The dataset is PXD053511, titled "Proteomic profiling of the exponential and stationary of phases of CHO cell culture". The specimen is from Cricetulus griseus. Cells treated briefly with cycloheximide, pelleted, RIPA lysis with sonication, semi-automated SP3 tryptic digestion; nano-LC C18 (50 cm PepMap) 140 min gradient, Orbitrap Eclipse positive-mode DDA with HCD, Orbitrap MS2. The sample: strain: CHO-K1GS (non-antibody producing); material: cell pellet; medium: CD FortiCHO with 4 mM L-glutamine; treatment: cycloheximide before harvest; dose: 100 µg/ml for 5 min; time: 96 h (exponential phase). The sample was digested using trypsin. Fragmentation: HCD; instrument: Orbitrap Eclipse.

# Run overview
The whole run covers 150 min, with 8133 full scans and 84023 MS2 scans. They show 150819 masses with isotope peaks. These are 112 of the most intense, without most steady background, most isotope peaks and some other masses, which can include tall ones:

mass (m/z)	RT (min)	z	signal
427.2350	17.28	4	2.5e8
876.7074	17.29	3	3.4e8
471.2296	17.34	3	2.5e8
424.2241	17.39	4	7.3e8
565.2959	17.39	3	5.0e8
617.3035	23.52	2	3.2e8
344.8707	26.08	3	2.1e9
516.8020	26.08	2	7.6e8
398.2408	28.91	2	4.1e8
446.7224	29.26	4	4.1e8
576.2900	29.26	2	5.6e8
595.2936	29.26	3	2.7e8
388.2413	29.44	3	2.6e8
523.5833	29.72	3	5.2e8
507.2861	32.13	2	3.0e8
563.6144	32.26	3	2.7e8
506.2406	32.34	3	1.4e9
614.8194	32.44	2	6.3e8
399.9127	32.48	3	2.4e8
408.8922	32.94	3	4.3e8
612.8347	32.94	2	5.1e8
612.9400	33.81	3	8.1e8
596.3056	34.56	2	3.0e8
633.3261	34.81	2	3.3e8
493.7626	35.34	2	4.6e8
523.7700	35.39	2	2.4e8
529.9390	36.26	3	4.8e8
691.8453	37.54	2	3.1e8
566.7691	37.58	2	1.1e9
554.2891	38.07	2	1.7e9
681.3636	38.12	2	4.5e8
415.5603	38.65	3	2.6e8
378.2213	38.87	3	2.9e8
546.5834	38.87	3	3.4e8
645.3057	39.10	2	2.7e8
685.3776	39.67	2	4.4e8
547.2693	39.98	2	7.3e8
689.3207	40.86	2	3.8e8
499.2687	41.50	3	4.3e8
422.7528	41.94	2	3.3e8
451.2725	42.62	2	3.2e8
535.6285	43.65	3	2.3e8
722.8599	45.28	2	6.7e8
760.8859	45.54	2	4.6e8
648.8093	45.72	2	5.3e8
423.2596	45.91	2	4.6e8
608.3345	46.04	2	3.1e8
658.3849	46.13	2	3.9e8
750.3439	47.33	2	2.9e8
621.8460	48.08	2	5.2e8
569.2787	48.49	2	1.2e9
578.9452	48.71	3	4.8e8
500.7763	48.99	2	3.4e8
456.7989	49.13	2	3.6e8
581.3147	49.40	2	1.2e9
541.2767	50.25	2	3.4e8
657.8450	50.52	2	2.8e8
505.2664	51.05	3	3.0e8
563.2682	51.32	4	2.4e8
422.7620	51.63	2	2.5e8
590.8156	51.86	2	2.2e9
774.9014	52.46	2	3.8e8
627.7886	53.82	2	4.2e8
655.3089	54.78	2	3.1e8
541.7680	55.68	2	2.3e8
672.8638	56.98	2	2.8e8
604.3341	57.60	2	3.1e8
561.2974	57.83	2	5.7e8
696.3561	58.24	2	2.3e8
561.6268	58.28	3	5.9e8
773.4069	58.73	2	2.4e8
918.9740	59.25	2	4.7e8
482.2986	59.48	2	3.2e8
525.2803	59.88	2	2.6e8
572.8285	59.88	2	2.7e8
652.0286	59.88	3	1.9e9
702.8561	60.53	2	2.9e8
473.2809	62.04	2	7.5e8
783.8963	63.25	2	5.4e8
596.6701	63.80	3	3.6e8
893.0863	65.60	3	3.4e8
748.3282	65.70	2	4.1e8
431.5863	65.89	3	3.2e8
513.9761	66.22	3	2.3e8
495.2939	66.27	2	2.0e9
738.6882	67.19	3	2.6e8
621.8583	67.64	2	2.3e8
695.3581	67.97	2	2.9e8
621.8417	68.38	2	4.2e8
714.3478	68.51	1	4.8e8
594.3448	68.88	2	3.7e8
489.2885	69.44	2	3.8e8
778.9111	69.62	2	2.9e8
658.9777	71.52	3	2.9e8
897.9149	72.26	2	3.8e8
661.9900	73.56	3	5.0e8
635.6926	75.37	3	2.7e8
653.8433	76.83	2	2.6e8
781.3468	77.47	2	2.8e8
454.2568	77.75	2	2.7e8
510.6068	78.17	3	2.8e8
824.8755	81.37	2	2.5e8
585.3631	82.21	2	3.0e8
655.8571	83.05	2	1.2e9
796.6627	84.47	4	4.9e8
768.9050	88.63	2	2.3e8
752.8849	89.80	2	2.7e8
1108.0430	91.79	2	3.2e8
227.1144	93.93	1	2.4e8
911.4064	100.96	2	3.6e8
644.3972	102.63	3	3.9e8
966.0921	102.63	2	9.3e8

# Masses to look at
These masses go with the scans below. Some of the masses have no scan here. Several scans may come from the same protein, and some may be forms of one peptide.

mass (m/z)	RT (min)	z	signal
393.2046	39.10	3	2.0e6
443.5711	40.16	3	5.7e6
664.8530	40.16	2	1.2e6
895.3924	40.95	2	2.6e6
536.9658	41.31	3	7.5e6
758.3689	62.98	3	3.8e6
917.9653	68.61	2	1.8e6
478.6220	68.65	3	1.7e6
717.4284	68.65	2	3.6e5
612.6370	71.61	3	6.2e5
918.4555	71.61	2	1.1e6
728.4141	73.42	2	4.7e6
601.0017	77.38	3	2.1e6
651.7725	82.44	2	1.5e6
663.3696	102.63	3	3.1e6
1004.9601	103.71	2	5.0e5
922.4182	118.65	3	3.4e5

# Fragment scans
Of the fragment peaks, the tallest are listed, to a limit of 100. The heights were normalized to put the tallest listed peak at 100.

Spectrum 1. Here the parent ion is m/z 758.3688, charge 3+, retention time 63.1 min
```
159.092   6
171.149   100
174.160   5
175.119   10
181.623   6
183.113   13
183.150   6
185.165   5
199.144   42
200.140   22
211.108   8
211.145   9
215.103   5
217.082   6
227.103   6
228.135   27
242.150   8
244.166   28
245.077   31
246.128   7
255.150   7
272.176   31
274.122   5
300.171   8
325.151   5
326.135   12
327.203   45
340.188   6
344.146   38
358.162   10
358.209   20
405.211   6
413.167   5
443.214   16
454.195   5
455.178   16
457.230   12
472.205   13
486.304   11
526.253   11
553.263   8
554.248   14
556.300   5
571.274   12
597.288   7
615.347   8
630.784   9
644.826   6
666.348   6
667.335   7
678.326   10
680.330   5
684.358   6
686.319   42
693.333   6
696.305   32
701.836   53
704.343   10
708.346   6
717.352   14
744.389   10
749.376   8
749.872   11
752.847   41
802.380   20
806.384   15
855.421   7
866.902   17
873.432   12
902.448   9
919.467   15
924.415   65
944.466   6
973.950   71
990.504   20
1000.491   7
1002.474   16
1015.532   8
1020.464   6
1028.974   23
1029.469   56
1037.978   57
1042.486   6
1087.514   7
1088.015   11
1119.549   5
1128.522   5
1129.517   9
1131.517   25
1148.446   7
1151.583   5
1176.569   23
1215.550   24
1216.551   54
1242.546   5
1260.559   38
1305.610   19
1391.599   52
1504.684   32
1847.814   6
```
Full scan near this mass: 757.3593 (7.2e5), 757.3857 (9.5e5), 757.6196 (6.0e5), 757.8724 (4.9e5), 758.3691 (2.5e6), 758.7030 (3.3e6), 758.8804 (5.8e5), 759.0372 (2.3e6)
ID: VVQVDEVIMEEEEEEKNPK 99%
Fragment ions: 244.166 -> y2, 358.209 -> y3, 486.304 -> y4, 615.347 -> y5, 744.389 -> y6, 873.432 -> y7, 1002.474 -> y8, 1131.517 -> y9, 1260.559 -> y10, 630.784 -> y10++, 1391.599 -> y11, 696.305 -> y11++, 1504.684 -> y12, 752.847 -> y12++, 802.380 -> y13++, 866.902 -> y14++, 1847.814 -> y15, 924.415 -> y15++, 973.950 -> y16++, 1037.978 -> y17++, 1087.514 -> y18++, 199.144 -> b2, 327.203 -> b3, 855.421 -> y7-H2O, 1242.546 -> y10-H2O, 1028.974 -> y17-H2O++, 1029.469 -> y17-NH3++, 171.149 -> a2, 200.140 -> internal-VQ-CO, 215.103 -> internal-VD, 217.082 -> internal-DE-CO, 228.135 -> internal-VQ, 245.077 -> internal-DE, 326.135 -> internal-VDE-H2O, 344.146 -> internal-VDE, 443.214 -> internal-VDEV, 457.230 -> internal-DEVI, 472.205 -> internal-QVDE, 1088.015 -> y18++ iso1

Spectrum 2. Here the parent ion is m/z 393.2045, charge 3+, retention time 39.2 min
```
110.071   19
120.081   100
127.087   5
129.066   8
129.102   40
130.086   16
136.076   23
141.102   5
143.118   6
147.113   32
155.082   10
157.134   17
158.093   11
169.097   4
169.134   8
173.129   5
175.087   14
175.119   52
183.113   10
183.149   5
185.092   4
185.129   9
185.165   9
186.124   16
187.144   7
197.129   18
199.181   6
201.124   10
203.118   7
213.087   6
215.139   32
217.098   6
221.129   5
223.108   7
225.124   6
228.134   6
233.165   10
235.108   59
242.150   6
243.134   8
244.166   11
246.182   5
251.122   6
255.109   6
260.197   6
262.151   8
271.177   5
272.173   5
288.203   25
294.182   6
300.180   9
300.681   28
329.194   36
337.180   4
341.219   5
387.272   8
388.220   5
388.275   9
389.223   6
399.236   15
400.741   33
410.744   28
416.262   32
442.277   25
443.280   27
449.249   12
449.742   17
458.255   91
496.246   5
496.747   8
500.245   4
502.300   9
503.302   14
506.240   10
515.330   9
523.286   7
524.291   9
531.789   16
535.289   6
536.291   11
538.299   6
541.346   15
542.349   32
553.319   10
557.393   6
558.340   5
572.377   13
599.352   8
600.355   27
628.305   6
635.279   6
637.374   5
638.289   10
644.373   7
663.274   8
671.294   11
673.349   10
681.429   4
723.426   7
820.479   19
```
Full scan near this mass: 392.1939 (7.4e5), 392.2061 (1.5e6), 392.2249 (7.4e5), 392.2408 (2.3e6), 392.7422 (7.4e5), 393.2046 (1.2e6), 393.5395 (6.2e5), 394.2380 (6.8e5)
ID: DFDREVQIR 99%
Fragment ions: 175.119 -> y1, 288.203 -> y2, 416.262 -> y3, 515.330 -> y4, 644.373 -> y5, 400.741 -> y6++, 458.255 -> y7++, 531.789 -> y8++, 663.274 -> b5, 158.093 -> y1-NH3, 271.177 -> y2-NH3, 399.236 -> y3-NH3, 449.249 -> y7-H2O++, 449.742 -> y7-NH3++, 235.108 -> a2, 635.279 -> a5, 341.219 -> internal-VQI, 500.245 -> internal-DREV, 120.081 -> F immonium

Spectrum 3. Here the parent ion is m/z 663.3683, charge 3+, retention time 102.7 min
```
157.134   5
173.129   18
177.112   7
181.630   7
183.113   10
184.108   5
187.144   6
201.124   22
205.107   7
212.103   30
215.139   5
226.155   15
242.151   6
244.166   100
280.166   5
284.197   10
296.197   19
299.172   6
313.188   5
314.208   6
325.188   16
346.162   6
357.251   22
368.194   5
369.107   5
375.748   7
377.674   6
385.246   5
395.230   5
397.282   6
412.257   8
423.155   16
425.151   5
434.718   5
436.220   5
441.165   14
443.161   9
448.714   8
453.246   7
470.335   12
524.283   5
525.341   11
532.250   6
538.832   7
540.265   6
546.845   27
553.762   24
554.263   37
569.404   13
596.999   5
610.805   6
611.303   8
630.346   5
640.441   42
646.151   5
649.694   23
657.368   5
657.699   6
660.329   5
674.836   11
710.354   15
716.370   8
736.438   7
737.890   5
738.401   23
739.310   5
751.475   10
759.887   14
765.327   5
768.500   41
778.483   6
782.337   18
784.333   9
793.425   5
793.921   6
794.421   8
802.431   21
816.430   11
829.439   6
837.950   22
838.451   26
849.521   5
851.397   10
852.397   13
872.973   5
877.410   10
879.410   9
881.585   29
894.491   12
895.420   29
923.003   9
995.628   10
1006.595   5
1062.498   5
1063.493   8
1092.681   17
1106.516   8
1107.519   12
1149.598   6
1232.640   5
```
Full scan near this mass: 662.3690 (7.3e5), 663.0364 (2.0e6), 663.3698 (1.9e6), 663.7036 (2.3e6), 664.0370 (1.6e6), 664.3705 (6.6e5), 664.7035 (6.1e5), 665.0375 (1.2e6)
ID: LSLSTNC(cam)IEKIANLNGLK 15%; SLLRSLLSMLSDLQVYK with a sodium ion in place of a proton (+21.982 Da); the site is not settled 15%
The evidence is split between these peptides.
Fragment ions, assuming the first: 837.950 -> y15++, 894.491 -> y16++, 201.124 -> b2, 314.208 -> b3, 630.346 -> b11++, 829.439 -> y15-NH3++, 183.113 -> b2-H2O, 296.197 -> b3-H2O, 173.129 -> a2, 657.368 -> p-H2O+++, 657.699 -> p-NH3+++, 838.451 -> y15++ iso1

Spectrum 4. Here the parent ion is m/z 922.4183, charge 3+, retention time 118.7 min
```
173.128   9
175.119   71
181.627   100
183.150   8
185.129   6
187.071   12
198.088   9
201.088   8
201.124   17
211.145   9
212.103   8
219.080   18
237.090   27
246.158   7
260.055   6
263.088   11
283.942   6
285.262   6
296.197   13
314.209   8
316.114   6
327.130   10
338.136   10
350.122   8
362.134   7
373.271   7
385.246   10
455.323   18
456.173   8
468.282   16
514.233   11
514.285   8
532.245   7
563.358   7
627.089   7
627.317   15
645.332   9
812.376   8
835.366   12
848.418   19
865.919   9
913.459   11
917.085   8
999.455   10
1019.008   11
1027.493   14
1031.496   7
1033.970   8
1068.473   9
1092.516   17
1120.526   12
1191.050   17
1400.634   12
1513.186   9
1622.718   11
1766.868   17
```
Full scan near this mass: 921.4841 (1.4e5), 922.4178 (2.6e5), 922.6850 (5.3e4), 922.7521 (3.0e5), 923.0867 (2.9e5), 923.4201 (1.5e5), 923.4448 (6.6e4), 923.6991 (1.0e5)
ID: ISLAEMLEDLHISQDATGEEGASMMS 90%
Fragment ions: 237.090 -> y2, 201.124 -> b2, 314.209 -> b3, 385.246 -> b4, 514.285 -> b5, 645.332 -> b6, 848.418 -> b15++, 1766.868 -> b16, 1027.493 -> b19++, 1120.526 -> b21++, 219.080 -> y2-H2O, 350.122 -> y3-H2O, 296.197 -> b3-H2O, 627.317 -> b6-H2O, 1191.050 -> b23-NH3++, 173.128 -> a2, 316.114 -> internal-GEE

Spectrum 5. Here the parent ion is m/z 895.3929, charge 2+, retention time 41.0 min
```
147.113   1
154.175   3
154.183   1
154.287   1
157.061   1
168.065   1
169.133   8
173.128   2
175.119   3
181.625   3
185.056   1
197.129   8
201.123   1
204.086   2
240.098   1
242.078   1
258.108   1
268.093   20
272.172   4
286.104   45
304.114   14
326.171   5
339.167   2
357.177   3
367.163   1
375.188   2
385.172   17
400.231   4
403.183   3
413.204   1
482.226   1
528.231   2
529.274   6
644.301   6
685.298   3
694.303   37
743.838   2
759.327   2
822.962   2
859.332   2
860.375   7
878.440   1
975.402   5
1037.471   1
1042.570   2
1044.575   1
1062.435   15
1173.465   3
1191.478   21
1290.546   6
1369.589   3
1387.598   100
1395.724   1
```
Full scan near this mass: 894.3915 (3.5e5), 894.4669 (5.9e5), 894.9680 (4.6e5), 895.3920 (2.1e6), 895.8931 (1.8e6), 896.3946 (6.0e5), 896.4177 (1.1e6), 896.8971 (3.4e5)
ID: DSTVPVESDTDDEGAPR 99%
Fragment ions: 175.119 -> y1, 272.172 -> y2, 400.231 -> y4, 529.274 -> y5, 644.301 -> y6, 759.327 -> y7, 860.375 -> y8, 975.402 -> y9, 1062.435 -> y10, 1191.478 -> y11, 1290.546 -> y12, 1387.598 -> y13, 694.303 -> y13++, 743.838 -> y14++, 304.114 -> b3, 403.183 -> b4, 1173.465 -> y11-H2O, 1369.589 -> y13-H2O, 685.298 -> y13-H2O++, 185.056 -> b2-H2O, 286.104 -> b3-H2O, 385.172 -> b4-H2O, 482.226 -> b5-H2O, 375.188 -> a4, 169.133 -> internal-VP-CO, 173.128 -> internal-TV-CO, 197.129 -> internal-VP, 201.123 -> internal-TV, 240.098 -> internal-EGA-H2O, 258.108 -> internal-EGA, 326.171 -> internal-PVE, 413.204 -> internal-PVES, 528.231 -> internal-PVESD

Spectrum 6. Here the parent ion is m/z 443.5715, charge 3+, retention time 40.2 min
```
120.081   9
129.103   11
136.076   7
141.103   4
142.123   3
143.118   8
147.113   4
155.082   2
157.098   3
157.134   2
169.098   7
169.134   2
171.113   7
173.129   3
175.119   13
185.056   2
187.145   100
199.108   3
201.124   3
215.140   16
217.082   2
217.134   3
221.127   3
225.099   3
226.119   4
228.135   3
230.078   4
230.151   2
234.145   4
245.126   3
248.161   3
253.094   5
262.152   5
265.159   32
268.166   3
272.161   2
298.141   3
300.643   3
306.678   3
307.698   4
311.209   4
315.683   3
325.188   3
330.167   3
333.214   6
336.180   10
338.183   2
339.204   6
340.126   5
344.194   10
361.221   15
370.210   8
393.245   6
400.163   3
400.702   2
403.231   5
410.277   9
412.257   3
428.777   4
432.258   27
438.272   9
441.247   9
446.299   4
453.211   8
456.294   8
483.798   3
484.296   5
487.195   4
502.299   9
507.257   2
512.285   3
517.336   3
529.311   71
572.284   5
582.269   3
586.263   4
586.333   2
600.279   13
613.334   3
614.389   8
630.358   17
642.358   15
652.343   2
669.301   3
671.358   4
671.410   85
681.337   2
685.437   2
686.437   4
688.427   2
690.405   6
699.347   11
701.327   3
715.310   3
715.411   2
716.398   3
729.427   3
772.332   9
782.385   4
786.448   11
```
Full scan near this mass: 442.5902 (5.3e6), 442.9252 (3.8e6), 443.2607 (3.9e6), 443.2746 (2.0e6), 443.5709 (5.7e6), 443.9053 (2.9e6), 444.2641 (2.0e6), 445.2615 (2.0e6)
ID: LSHDFVTPAVSR 99%
Fragment ions: 175.119 -> y1, 262.152 -> y2, 361.221 -> y3, 432.258 -> y4, 529.311 -> y5, 265.159 -> y5++, 630.358 -> y6, 315.683 -> y6++, 729.427 -> y7, 201.124 -> b2, 338.183 -> b3, 453.211 -> b4, 600.279 -> b5, 300.643 -> b5++, 699.347 -> b6, 400.702 -> b7++, 245.126 -> y2-NH3, 344.194 -> y3-NH3, 512.285 -> y5-NH3, 613.334 -> y6-NH3, 306.678 -> y6-H2O++, 582.269 -> b5-H2O, 681.337 -> b6-H2O, 782.385 -> b7-H2O, 173.129 -> a2, 572.284 -> a5, 671.358 -> a6, 268.166 -> internal-PAV, 340.126 -> internal-SHD, 400.163 -> internal-HDF, 487.195 -> internal-SHDF, 120.081 -> F immonium
Probable second peptide in the scan: TIGPALVSK [z=2] - 147.113 -> y1, 215.140 -> b2, 234.145 -> y2, 272.161 -> b3, 333.214 -> y3, 446.299 -> y4, 517.336 -> y5, 614.389 -> y6, 671.410 -> y7

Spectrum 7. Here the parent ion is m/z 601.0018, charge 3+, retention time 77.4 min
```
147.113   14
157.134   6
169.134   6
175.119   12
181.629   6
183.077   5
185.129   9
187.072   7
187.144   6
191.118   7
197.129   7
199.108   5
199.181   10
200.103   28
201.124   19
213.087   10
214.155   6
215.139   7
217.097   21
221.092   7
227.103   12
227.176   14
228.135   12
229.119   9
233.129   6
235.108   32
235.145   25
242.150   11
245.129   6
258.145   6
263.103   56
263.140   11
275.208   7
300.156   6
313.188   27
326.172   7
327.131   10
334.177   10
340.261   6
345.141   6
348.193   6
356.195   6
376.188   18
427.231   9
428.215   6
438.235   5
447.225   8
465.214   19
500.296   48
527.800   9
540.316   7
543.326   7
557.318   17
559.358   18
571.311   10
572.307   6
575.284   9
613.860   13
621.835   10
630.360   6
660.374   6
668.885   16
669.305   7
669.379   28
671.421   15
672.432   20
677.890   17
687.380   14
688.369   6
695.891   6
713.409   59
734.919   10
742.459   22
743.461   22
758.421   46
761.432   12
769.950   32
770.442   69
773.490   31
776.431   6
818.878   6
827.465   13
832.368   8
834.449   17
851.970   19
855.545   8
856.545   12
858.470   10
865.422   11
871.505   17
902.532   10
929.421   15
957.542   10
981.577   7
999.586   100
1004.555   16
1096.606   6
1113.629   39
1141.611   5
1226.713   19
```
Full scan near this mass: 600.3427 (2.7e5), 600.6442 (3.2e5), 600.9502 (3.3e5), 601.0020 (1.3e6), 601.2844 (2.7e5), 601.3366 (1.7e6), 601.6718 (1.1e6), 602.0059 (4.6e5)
ID: FDIAQLNPETLGNIKK 99%
Fragment ions: 147.113 -> y1, 275.208 -> y2, 559.358 -> y5, 773.490 -> y7, 902.532 -> y8, 999.586 -> y9, 500.296 -> y9++, 1113.629 -> y10, 557.318 -> y10++, 1226.713 -> y11, 613.860 -> y11++, 677.890 -> y12++, 713.409 -> y13++, 769.950 -> y14++, 827.465 -> y15++, 263.103 -> b2, 376.188 -> b3, 447.225 -> b4, 575.284 -> b5, 688.369 -> b6, 981.577 -> y9-H2O, 1096.606 -> y10-NH3, 668.885 -> y12-H2O++, 669.379 -> y12-NH3++, 761.432 -> y14-NH3++, 235.108 -> a2, 348.193 -> a3, 660.374 -> a6, 157.134 -> internal-IA-CO, 185.129 -> internal-IA, 187.144 -> internal-TL-CO, 197.129 -> internal-TL-H2O, 199.108 -> internal-PE-CO, 200.103 -> internal-AQ, 201.124 -> internal-DI-CO, 214.155 -> internal-QL-CO, 215.139 -> internal-TL, 227.103 -> internal-PE, 228.135 -> internal-LN, 229.119 -> internal-DI, 242.150 -> internal-QL, 300.156 -> internal-DIA, 313.188 -> internal-IAQ, 356.195 -> internal-QLN, 427.231 -> internal-AQLN, 428.215 -> internal-DIAQ
Probable second peptide in the scan: VYAILTHGIFSGPAISR [z=3] - 175.119 -> y1, 263.140 -> b2, 334.177 -> b3, 543.326 -> y5, 687.380 -> y7, 834.449 -> y8, 1004.555 -> y10, 1141.611 -> y11

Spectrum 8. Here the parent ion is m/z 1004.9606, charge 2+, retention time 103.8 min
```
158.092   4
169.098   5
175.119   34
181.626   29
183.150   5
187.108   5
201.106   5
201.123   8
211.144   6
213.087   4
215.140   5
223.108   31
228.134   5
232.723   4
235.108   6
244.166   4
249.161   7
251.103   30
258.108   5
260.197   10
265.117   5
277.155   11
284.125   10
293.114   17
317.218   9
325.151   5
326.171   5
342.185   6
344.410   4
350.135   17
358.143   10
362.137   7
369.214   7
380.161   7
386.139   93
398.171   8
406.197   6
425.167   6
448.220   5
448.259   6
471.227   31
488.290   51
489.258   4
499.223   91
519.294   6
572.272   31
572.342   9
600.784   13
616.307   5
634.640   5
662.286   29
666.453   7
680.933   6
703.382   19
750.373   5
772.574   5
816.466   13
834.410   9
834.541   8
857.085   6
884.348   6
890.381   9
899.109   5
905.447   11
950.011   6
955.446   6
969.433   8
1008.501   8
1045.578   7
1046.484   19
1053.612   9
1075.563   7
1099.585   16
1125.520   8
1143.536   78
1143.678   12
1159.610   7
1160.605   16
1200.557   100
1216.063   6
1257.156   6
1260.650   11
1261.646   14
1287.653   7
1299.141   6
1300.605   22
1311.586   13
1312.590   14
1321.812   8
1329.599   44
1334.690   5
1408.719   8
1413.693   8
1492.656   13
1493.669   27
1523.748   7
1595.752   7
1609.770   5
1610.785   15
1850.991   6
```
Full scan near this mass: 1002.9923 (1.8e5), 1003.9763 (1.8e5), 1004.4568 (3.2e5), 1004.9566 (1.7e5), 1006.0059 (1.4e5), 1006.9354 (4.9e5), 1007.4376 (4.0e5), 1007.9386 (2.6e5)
ID: not identified

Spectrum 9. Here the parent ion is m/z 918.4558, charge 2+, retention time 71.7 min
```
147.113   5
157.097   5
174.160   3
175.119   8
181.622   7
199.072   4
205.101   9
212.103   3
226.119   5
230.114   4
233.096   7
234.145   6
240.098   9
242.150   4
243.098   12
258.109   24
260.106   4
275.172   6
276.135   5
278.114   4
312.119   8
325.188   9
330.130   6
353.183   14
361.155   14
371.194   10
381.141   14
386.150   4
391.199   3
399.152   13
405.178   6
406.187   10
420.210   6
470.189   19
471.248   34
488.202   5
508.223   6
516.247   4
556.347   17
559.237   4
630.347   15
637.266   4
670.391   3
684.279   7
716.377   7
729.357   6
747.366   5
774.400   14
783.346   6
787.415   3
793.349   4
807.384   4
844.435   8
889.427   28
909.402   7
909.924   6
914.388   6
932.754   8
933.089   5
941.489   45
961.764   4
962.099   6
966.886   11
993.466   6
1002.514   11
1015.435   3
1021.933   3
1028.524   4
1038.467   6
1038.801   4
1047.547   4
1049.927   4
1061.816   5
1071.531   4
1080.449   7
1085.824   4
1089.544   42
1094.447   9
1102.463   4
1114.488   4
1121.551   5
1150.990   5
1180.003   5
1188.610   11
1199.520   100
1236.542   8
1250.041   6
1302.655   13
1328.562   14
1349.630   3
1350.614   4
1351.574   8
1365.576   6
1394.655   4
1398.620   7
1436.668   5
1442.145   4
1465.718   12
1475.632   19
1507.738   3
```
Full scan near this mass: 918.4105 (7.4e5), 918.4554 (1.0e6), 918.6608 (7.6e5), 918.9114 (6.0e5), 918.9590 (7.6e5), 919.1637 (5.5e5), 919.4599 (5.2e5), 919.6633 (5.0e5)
ID: EQIYNVSIN(deam)GSPLADSK 99%
Fragment ions: 147.113 -> y1, 234.145 -> y2, 420.210 -> y4, 630.347 -> y6, 774.400 -> y8, 889.427 -> y9, 1002.514 -> y10, 1089.544 -> y11, 1188.610 -> y12, 1302.655 -> y13, 1465.718 -> y14, 258.109 -> b2, 371.194 -> b3, 747.366 -> b6, 1071.531 -> y11-H2O, 240.098 -> b2-H2O, 353.183 -> b3-H2O, 516.247 -> b4-H2O, 729.357 -> b6-H2O, 230.114 -> a2, 391.199 -> internal-IYN

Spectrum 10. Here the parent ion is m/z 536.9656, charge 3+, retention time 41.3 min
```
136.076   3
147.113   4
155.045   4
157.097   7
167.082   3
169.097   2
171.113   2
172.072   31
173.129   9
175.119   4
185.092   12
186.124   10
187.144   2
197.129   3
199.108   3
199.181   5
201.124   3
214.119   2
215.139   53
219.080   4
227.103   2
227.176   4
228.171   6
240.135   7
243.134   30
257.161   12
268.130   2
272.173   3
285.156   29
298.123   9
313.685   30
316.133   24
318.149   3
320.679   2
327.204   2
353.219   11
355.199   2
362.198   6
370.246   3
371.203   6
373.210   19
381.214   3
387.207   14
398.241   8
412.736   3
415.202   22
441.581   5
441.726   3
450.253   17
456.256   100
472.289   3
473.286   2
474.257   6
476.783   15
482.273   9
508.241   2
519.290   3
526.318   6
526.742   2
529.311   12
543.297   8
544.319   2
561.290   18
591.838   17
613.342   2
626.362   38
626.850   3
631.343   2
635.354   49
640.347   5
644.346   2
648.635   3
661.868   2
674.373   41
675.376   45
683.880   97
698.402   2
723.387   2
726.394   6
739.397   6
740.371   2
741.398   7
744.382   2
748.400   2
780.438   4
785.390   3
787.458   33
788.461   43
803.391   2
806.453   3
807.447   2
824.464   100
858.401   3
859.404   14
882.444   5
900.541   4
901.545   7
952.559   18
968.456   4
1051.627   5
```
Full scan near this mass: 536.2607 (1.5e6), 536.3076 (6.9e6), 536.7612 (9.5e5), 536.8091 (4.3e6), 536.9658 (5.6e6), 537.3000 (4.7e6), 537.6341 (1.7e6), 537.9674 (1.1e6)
ID: LEPSMVKPTPGVTPR 99%
Fragment ions: 175.119 -> y1, 272.173 -> y2, 472.289 -> y4, 529.311 -> y5, 626.362 -> y6, 313.685 -> y6++, 824.464 -> y8, 412.736 -> y8++, 952.559 -> y9, 476.783 -> y9++, 1051.627 -> y10, 526.318 -> y10++, 591.838 -> y11++, 635.354 -> y12++, 683.880 -> y13++, 456.256 -> y13+++, 748.400 -> y14++, 243.134 -> b2, 806.453 -> y8-H2O, 739.397 -> y14-H2O++, 215.139 -> a2, 157.097 -> internal-GV, 167.082 -> internal-PS-H2O, 171.113 -> internal-PT-CO, 173.129 -> internal-VT-CO, 185.092 -> internal-PS, 199.108 -> internal-PT, 201.124 -> internal-VT, 219.080 -> internal-SM, 227.103 -> internal-EP, 228.171 -> internal-VK, 298.123 -> internal-PSM-H2O, 316.133 -> internal-PSM, 318.149 -> internal-SMV, 327.204 -> internal-KPT, 355.199 -> internal-TPGV, 415.202 -> internal-PSMV, 543.297 -> internal-PSMVK, 640.347 -> internal-PSMVKP
Probable second peptide in the scan: GNIIISTPEK [z=2] - 147.113 -> y1, 172.072 -> b2, 285.156 -> b3, 373.210 -> y3, 398.241 -> b4, 474.257 -> y4, 561.290 -> y5, 674.373 -> y6, 787.458 -> y7, 900.541 -> y8

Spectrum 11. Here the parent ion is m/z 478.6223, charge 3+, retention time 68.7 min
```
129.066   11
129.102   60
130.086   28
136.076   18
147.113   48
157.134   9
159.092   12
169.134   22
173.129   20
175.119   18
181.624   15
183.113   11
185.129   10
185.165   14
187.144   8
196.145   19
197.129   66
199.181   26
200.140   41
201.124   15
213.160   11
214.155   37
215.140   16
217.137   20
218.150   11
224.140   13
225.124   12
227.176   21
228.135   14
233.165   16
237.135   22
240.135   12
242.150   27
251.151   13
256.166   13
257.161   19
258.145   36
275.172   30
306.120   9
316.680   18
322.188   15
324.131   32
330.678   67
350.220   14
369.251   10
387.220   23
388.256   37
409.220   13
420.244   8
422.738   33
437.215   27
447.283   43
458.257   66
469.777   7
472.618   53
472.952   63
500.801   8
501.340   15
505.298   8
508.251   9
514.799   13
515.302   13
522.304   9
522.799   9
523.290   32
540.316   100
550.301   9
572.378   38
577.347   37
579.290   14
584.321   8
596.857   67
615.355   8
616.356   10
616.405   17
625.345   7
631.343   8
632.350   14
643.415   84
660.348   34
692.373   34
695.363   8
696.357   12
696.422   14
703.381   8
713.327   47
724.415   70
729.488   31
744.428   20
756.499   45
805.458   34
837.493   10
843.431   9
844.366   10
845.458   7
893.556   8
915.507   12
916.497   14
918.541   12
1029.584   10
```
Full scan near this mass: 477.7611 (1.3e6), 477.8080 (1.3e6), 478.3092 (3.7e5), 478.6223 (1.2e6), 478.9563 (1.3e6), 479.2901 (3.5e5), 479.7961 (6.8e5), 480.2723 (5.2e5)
ID: QLLGEHLAAILQK 99%
Fragment ions: 147.113 -> y1, 275.172 -> y2, 388.256 -> y3, 501.340 -> y4, 572.378 -> y5, 643.415 -> y6, 756.499 -> y7, 893.556 -> y8, 447.283 -> y8++, 540.316 -> y10++, 596.857 -> y11++, 242.150 -> b2, 129.102 -> y1-H2O, 130.086 -> y1-NH3, 257.161 -> y2-H2O, 258.145 -> y2-NH3, 224.140 -> b2-H2O, 225.124 -> b2-NH3, 523.290 -> b5-H2O, 660.348 -> b6-H2O, 330.678 -> b6-H2O++, 387.220 -> b7-H2O++, 845.458 -> b8-NH3, 422.738 -> b8-H2O++, 915.507 -> b9-H2O, 916.497 -> b9-NH3, 458.257 -> b9-H2O++, 1029.584 -> b10-NH3, 514.799 -> b10-H2O++, 214.155 -> a2, 472.618 -> p-H2O+++, 157.134 -> internal-LA-CO, 185.129 -> internal-LA, 199.181 -> internal-LL-CO, 227.176 -> internal-LL, 251.151 -> internal-HL, 256.166 -> internal-LAA, 306.120 -> internal-GEH-H2O, 322.188 -> internal-HLA, 324.131 -> internal-GEH, 369.251 -> internal-LAAI, 437.215 -> internal-LGEH, 472.952 -> p-H2O+++ iso1, 515.302 -> b10-H2O++ iso1

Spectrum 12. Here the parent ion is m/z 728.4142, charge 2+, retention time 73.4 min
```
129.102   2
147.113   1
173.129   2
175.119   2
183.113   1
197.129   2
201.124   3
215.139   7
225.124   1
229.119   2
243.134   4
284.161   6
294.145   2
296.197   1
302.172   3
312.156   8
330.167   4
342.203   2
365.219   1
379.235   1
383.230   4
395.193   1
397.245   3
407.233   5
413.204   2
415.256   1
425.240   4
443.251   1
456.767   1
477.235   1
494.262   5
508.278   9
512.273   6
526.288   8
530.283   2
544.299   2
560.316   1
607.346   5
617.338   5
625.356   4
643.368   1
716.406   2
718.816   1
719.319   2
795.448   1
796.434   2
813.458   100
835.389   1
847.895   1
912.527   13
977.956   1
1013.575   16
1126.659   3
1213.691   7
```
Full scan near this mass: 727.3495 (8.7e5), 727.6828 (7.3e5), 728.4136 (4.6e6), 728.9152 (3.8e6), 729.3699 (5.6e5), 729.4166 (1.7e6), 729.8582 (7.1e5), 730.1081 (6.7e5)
ID: EISLTVPVGGGASLR 99%
Fragment ions: 175.119 -> y1, 560.316 -> y6, 617.338 -> y7, 716.406 -> y8, 813.458 -> y9, 407.233 -> y9++, 912.527 -> y10, 456.767 -> y10++, 1013.575 -> y11, 1126.659 -> y12, 1213.691 -> y13, 607.346 -> y13++, 243.134 -> b2, 330.167 -> b3, 443.251 -> b4, 544.299 -> b5, 643.368 -> b6, 795.448 -> y9-H2O, 796.434 -> y9-NH3, 225.124 -> b2-H2O, 312.156 -> b3-H2O, 425.240 -> b4-H2O, 526.288 -> b5-H2O, 625.356 -> b6-H2O, 215.139 -> a2, 302.172 -> a3, 415.256 -> a4, 173.129 -> internal-IS-CO, 183.113 -> internal-IS-H2O, 197.129 -> internal-VP, 201.124 -> internal-IS, 296.197 -> internal-VPV, 397.245 -> internal-TVPV

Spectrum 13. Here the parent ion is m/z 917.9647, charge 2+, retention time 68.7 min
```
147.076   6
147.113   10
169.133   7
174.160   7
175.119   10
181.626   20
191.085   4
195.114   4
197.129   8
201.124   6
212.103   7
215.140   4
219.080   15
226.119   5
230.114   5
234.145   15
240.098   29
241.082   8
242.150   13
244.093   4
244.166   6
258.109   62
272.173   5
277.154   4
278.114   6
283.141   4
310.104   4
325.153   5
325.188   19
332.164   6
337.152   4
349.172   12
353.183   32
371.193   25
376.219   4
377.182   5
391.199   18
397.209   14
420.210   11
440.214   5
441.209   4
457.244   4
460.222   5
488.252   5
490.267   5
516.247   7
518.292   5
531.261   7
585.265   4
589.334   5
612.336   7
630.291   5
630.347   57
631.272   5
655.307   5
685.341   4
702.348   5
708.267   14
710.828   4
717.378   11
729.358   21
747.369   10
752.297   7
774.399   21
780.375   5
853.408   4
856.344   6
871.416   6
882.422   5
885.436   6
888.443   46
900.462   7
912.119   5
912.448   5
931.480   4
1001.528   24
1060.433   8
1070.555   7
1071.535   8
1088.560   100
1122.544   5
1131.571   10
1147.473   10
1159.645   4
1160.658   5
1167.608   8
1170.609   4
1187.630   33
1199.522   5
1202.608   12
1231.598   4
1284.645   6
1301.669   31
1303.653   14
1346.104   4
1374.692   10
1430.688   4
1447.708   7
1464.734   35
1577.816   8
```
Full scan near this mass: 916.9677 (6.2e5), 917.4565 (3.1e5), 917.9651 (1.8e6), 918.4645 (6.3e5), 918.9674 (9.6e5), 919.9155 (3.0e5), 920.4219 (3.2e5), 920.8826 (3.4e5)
Against scan 9, this peptide measures about 0.98 Da lighter. The peaks in common include scan 9's b2, b3, b6, y1, y2, y4, y6 and y8. Shifted by that mass: scan 9's y9 to 888.443, y10 to 1001.528, y11 to 1088.560, y12 to 1187.630, y13 to 1301.669.
ID: EQIYNVSINGSPLADSK 99%
Fragment ions: 147.113 -> y1, 234.145 -> y2, 349.172 -> y3, 420.210 -> y4, 630.347 -> y6, 717.378 -> y7, 774.399 -> y8, 888.443 -> y9, 1001.528 -> y10, 1088.560 -> y11, 1187.630 -> y12, 1301.669 -> y13, 1464.734 -> y14, 1577.816 -> y15, 258.109 -> b2, 371.193 -> b3, 747.369 -> b6, 612.336 -> y6-H2O, 871.416 -> y9-NH3, 1070.555 -> y11-H2O, 1071.535 -> y11-NH3, 1170.609 -> y12-NH3, 1447.708 -> y14-NH3, 240.098 -> b2-H2O, 241.082 -> b2-NH3, 353.183 -> b3-H2O, 516.247 -> b4-H2O, 630.291 -> b5-H2O, 631.272 -> b5-NH3, 729.358 -> b6-H2O, 230.114 -> a2, 201.124 -> internal-SI, 242.150 -> internal-QI, 277.154 -> internal-IY, 278.114 -> internal-YN, 377.182 -> internal-YNV, 391.199 -> internal-IYN, 397.209 -> internal-PLAD, 490.267 -> internal-IYNV

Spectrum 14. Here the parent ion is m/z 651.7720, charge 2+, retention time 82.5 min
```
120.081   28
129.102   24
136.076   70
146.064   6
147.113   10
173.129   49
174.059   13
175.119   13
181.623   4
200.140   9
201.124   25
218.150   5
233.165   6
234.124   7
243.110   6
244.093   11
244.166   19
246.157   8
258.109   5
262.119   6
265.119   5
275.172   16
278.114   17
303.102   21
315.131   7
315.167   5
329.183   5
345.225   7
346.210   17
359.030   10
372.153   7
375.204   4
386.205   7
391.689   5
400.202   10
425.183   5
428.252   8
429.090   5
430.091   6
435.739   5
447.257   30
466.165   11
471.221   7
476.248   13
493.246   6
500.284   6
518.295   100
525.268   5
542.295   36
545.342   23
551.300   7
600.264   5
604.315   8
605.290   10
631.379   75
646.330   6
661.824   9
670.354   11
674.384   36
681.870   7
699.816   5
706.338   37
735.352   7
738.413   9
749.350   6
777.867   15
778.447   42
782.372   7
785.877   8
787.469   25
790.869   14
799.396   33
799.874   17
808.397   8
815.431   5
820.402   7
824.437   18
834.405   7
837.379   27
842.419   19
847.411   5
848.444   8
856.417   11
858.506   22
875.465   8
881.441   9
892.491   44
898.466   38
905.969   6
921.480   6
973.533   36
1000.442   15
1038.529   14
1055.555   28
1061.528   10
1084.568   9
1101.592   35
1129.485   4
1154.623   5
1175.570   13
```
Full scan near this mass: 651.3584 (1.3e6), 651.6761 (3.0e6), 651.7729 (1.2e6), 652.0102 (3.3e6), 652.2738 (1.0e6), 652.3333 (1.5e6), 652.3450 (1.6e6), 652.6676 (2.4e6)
ID: (ac)-MEYMTESVDR 99%
Fragment ions: 175.119 -> y1, 476.248 -> y4, 605.290 -> y5, 706.338 -> y6, 837.379 -> y7, 1000.442 -> y8, 1129.485 -> y9, 174.059 -> b1, 303.102 -> b2, 466.165 -> b3, 146.064 -> a1, 136.076 -> Y immonium
Probable second peptide in the scan: AKDINQEVYNFLATAGAK [z=3] - 147.113 -> y1, 200.140 -> b2, 218.150 -> y2, 275.172 -> y3, 315.167 -> b3, 346.210 -> y4, 428.252 -> b4, 447.257 -> y5, 518.295 -> y6, 542.295 -> b5, 631.379 -> y7, 670.354 -> b6, 778.447 -> y8, 799.396 -> b7, 892.491 -> y9, 898.466 -> b8, 1055.555 -> y10, 1061.528 -> b9, 1154.623 -> y11, 1175.570 -> b10

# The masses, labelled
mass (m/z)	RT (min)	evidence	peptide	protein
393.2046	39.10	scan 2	DFDREVQIR	Cdca8
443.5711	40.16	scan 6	LSHDFVTPAVSR	Cdca8
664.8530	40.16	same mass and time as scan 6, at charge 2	LSHDFVTPAVSR	Cdca8
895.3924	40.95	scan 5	DSTVPVESDTDDEGAPR	Nmd3
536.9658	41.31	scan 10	LEPSMVKPTPGVTPR	Cdca8
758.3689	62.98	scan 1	VVQVDEVIMEEEEEEKNPK	Cdca8
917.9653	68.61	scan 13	EQIYNVSINGSPLADSK	Cdca8
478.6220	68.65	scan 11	QLLGEHLAAILQK	Cullin-4B (A0A8C2LCL8)
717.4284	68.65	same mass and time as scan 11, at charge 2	QLLGEHLAAILQK	Cullin-4B (A0A8C2LCL8)
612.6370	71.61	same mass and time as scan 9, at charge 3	EQIYNVSIN(deam)GSPLADSK	Cdca8
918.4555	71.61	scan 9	EQIYNVSIN(deam)GSPLADSK	Cdca8
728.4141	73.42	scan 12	EISLTVPVGGGASLR	Cdca8
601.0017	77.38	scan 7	FDIAQLNPETLGNIKK	Cdca8
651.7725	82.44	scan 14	(ac)-MEYMTESVDR	Nmd3
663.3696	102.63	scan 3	LSLSTNC(cam)IEKIANLNGLK (only a guess)	-
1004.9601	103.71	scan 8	unlabelled	-
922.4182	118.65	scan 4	ISLAEMLEDLHISQDATGEEGASMMS	Nmd3

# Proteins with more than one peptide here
- Scans 1, 2, 6, 7, 9, 10, 12 and 13: 7 peptides of Borealin (Cdca8, A0A8C2LQF1). These scans cover residues 27-35, 116-134, 163-189, 207-238 and 247-262 of its 302 residues.
- Scans 4, 5 and 14: 3 peptides of 60S ribosomal export protein NMD3 (Nmd3, A0A9J7F542). These scans cover residues 1-10 and 461-503 of its 503 residues.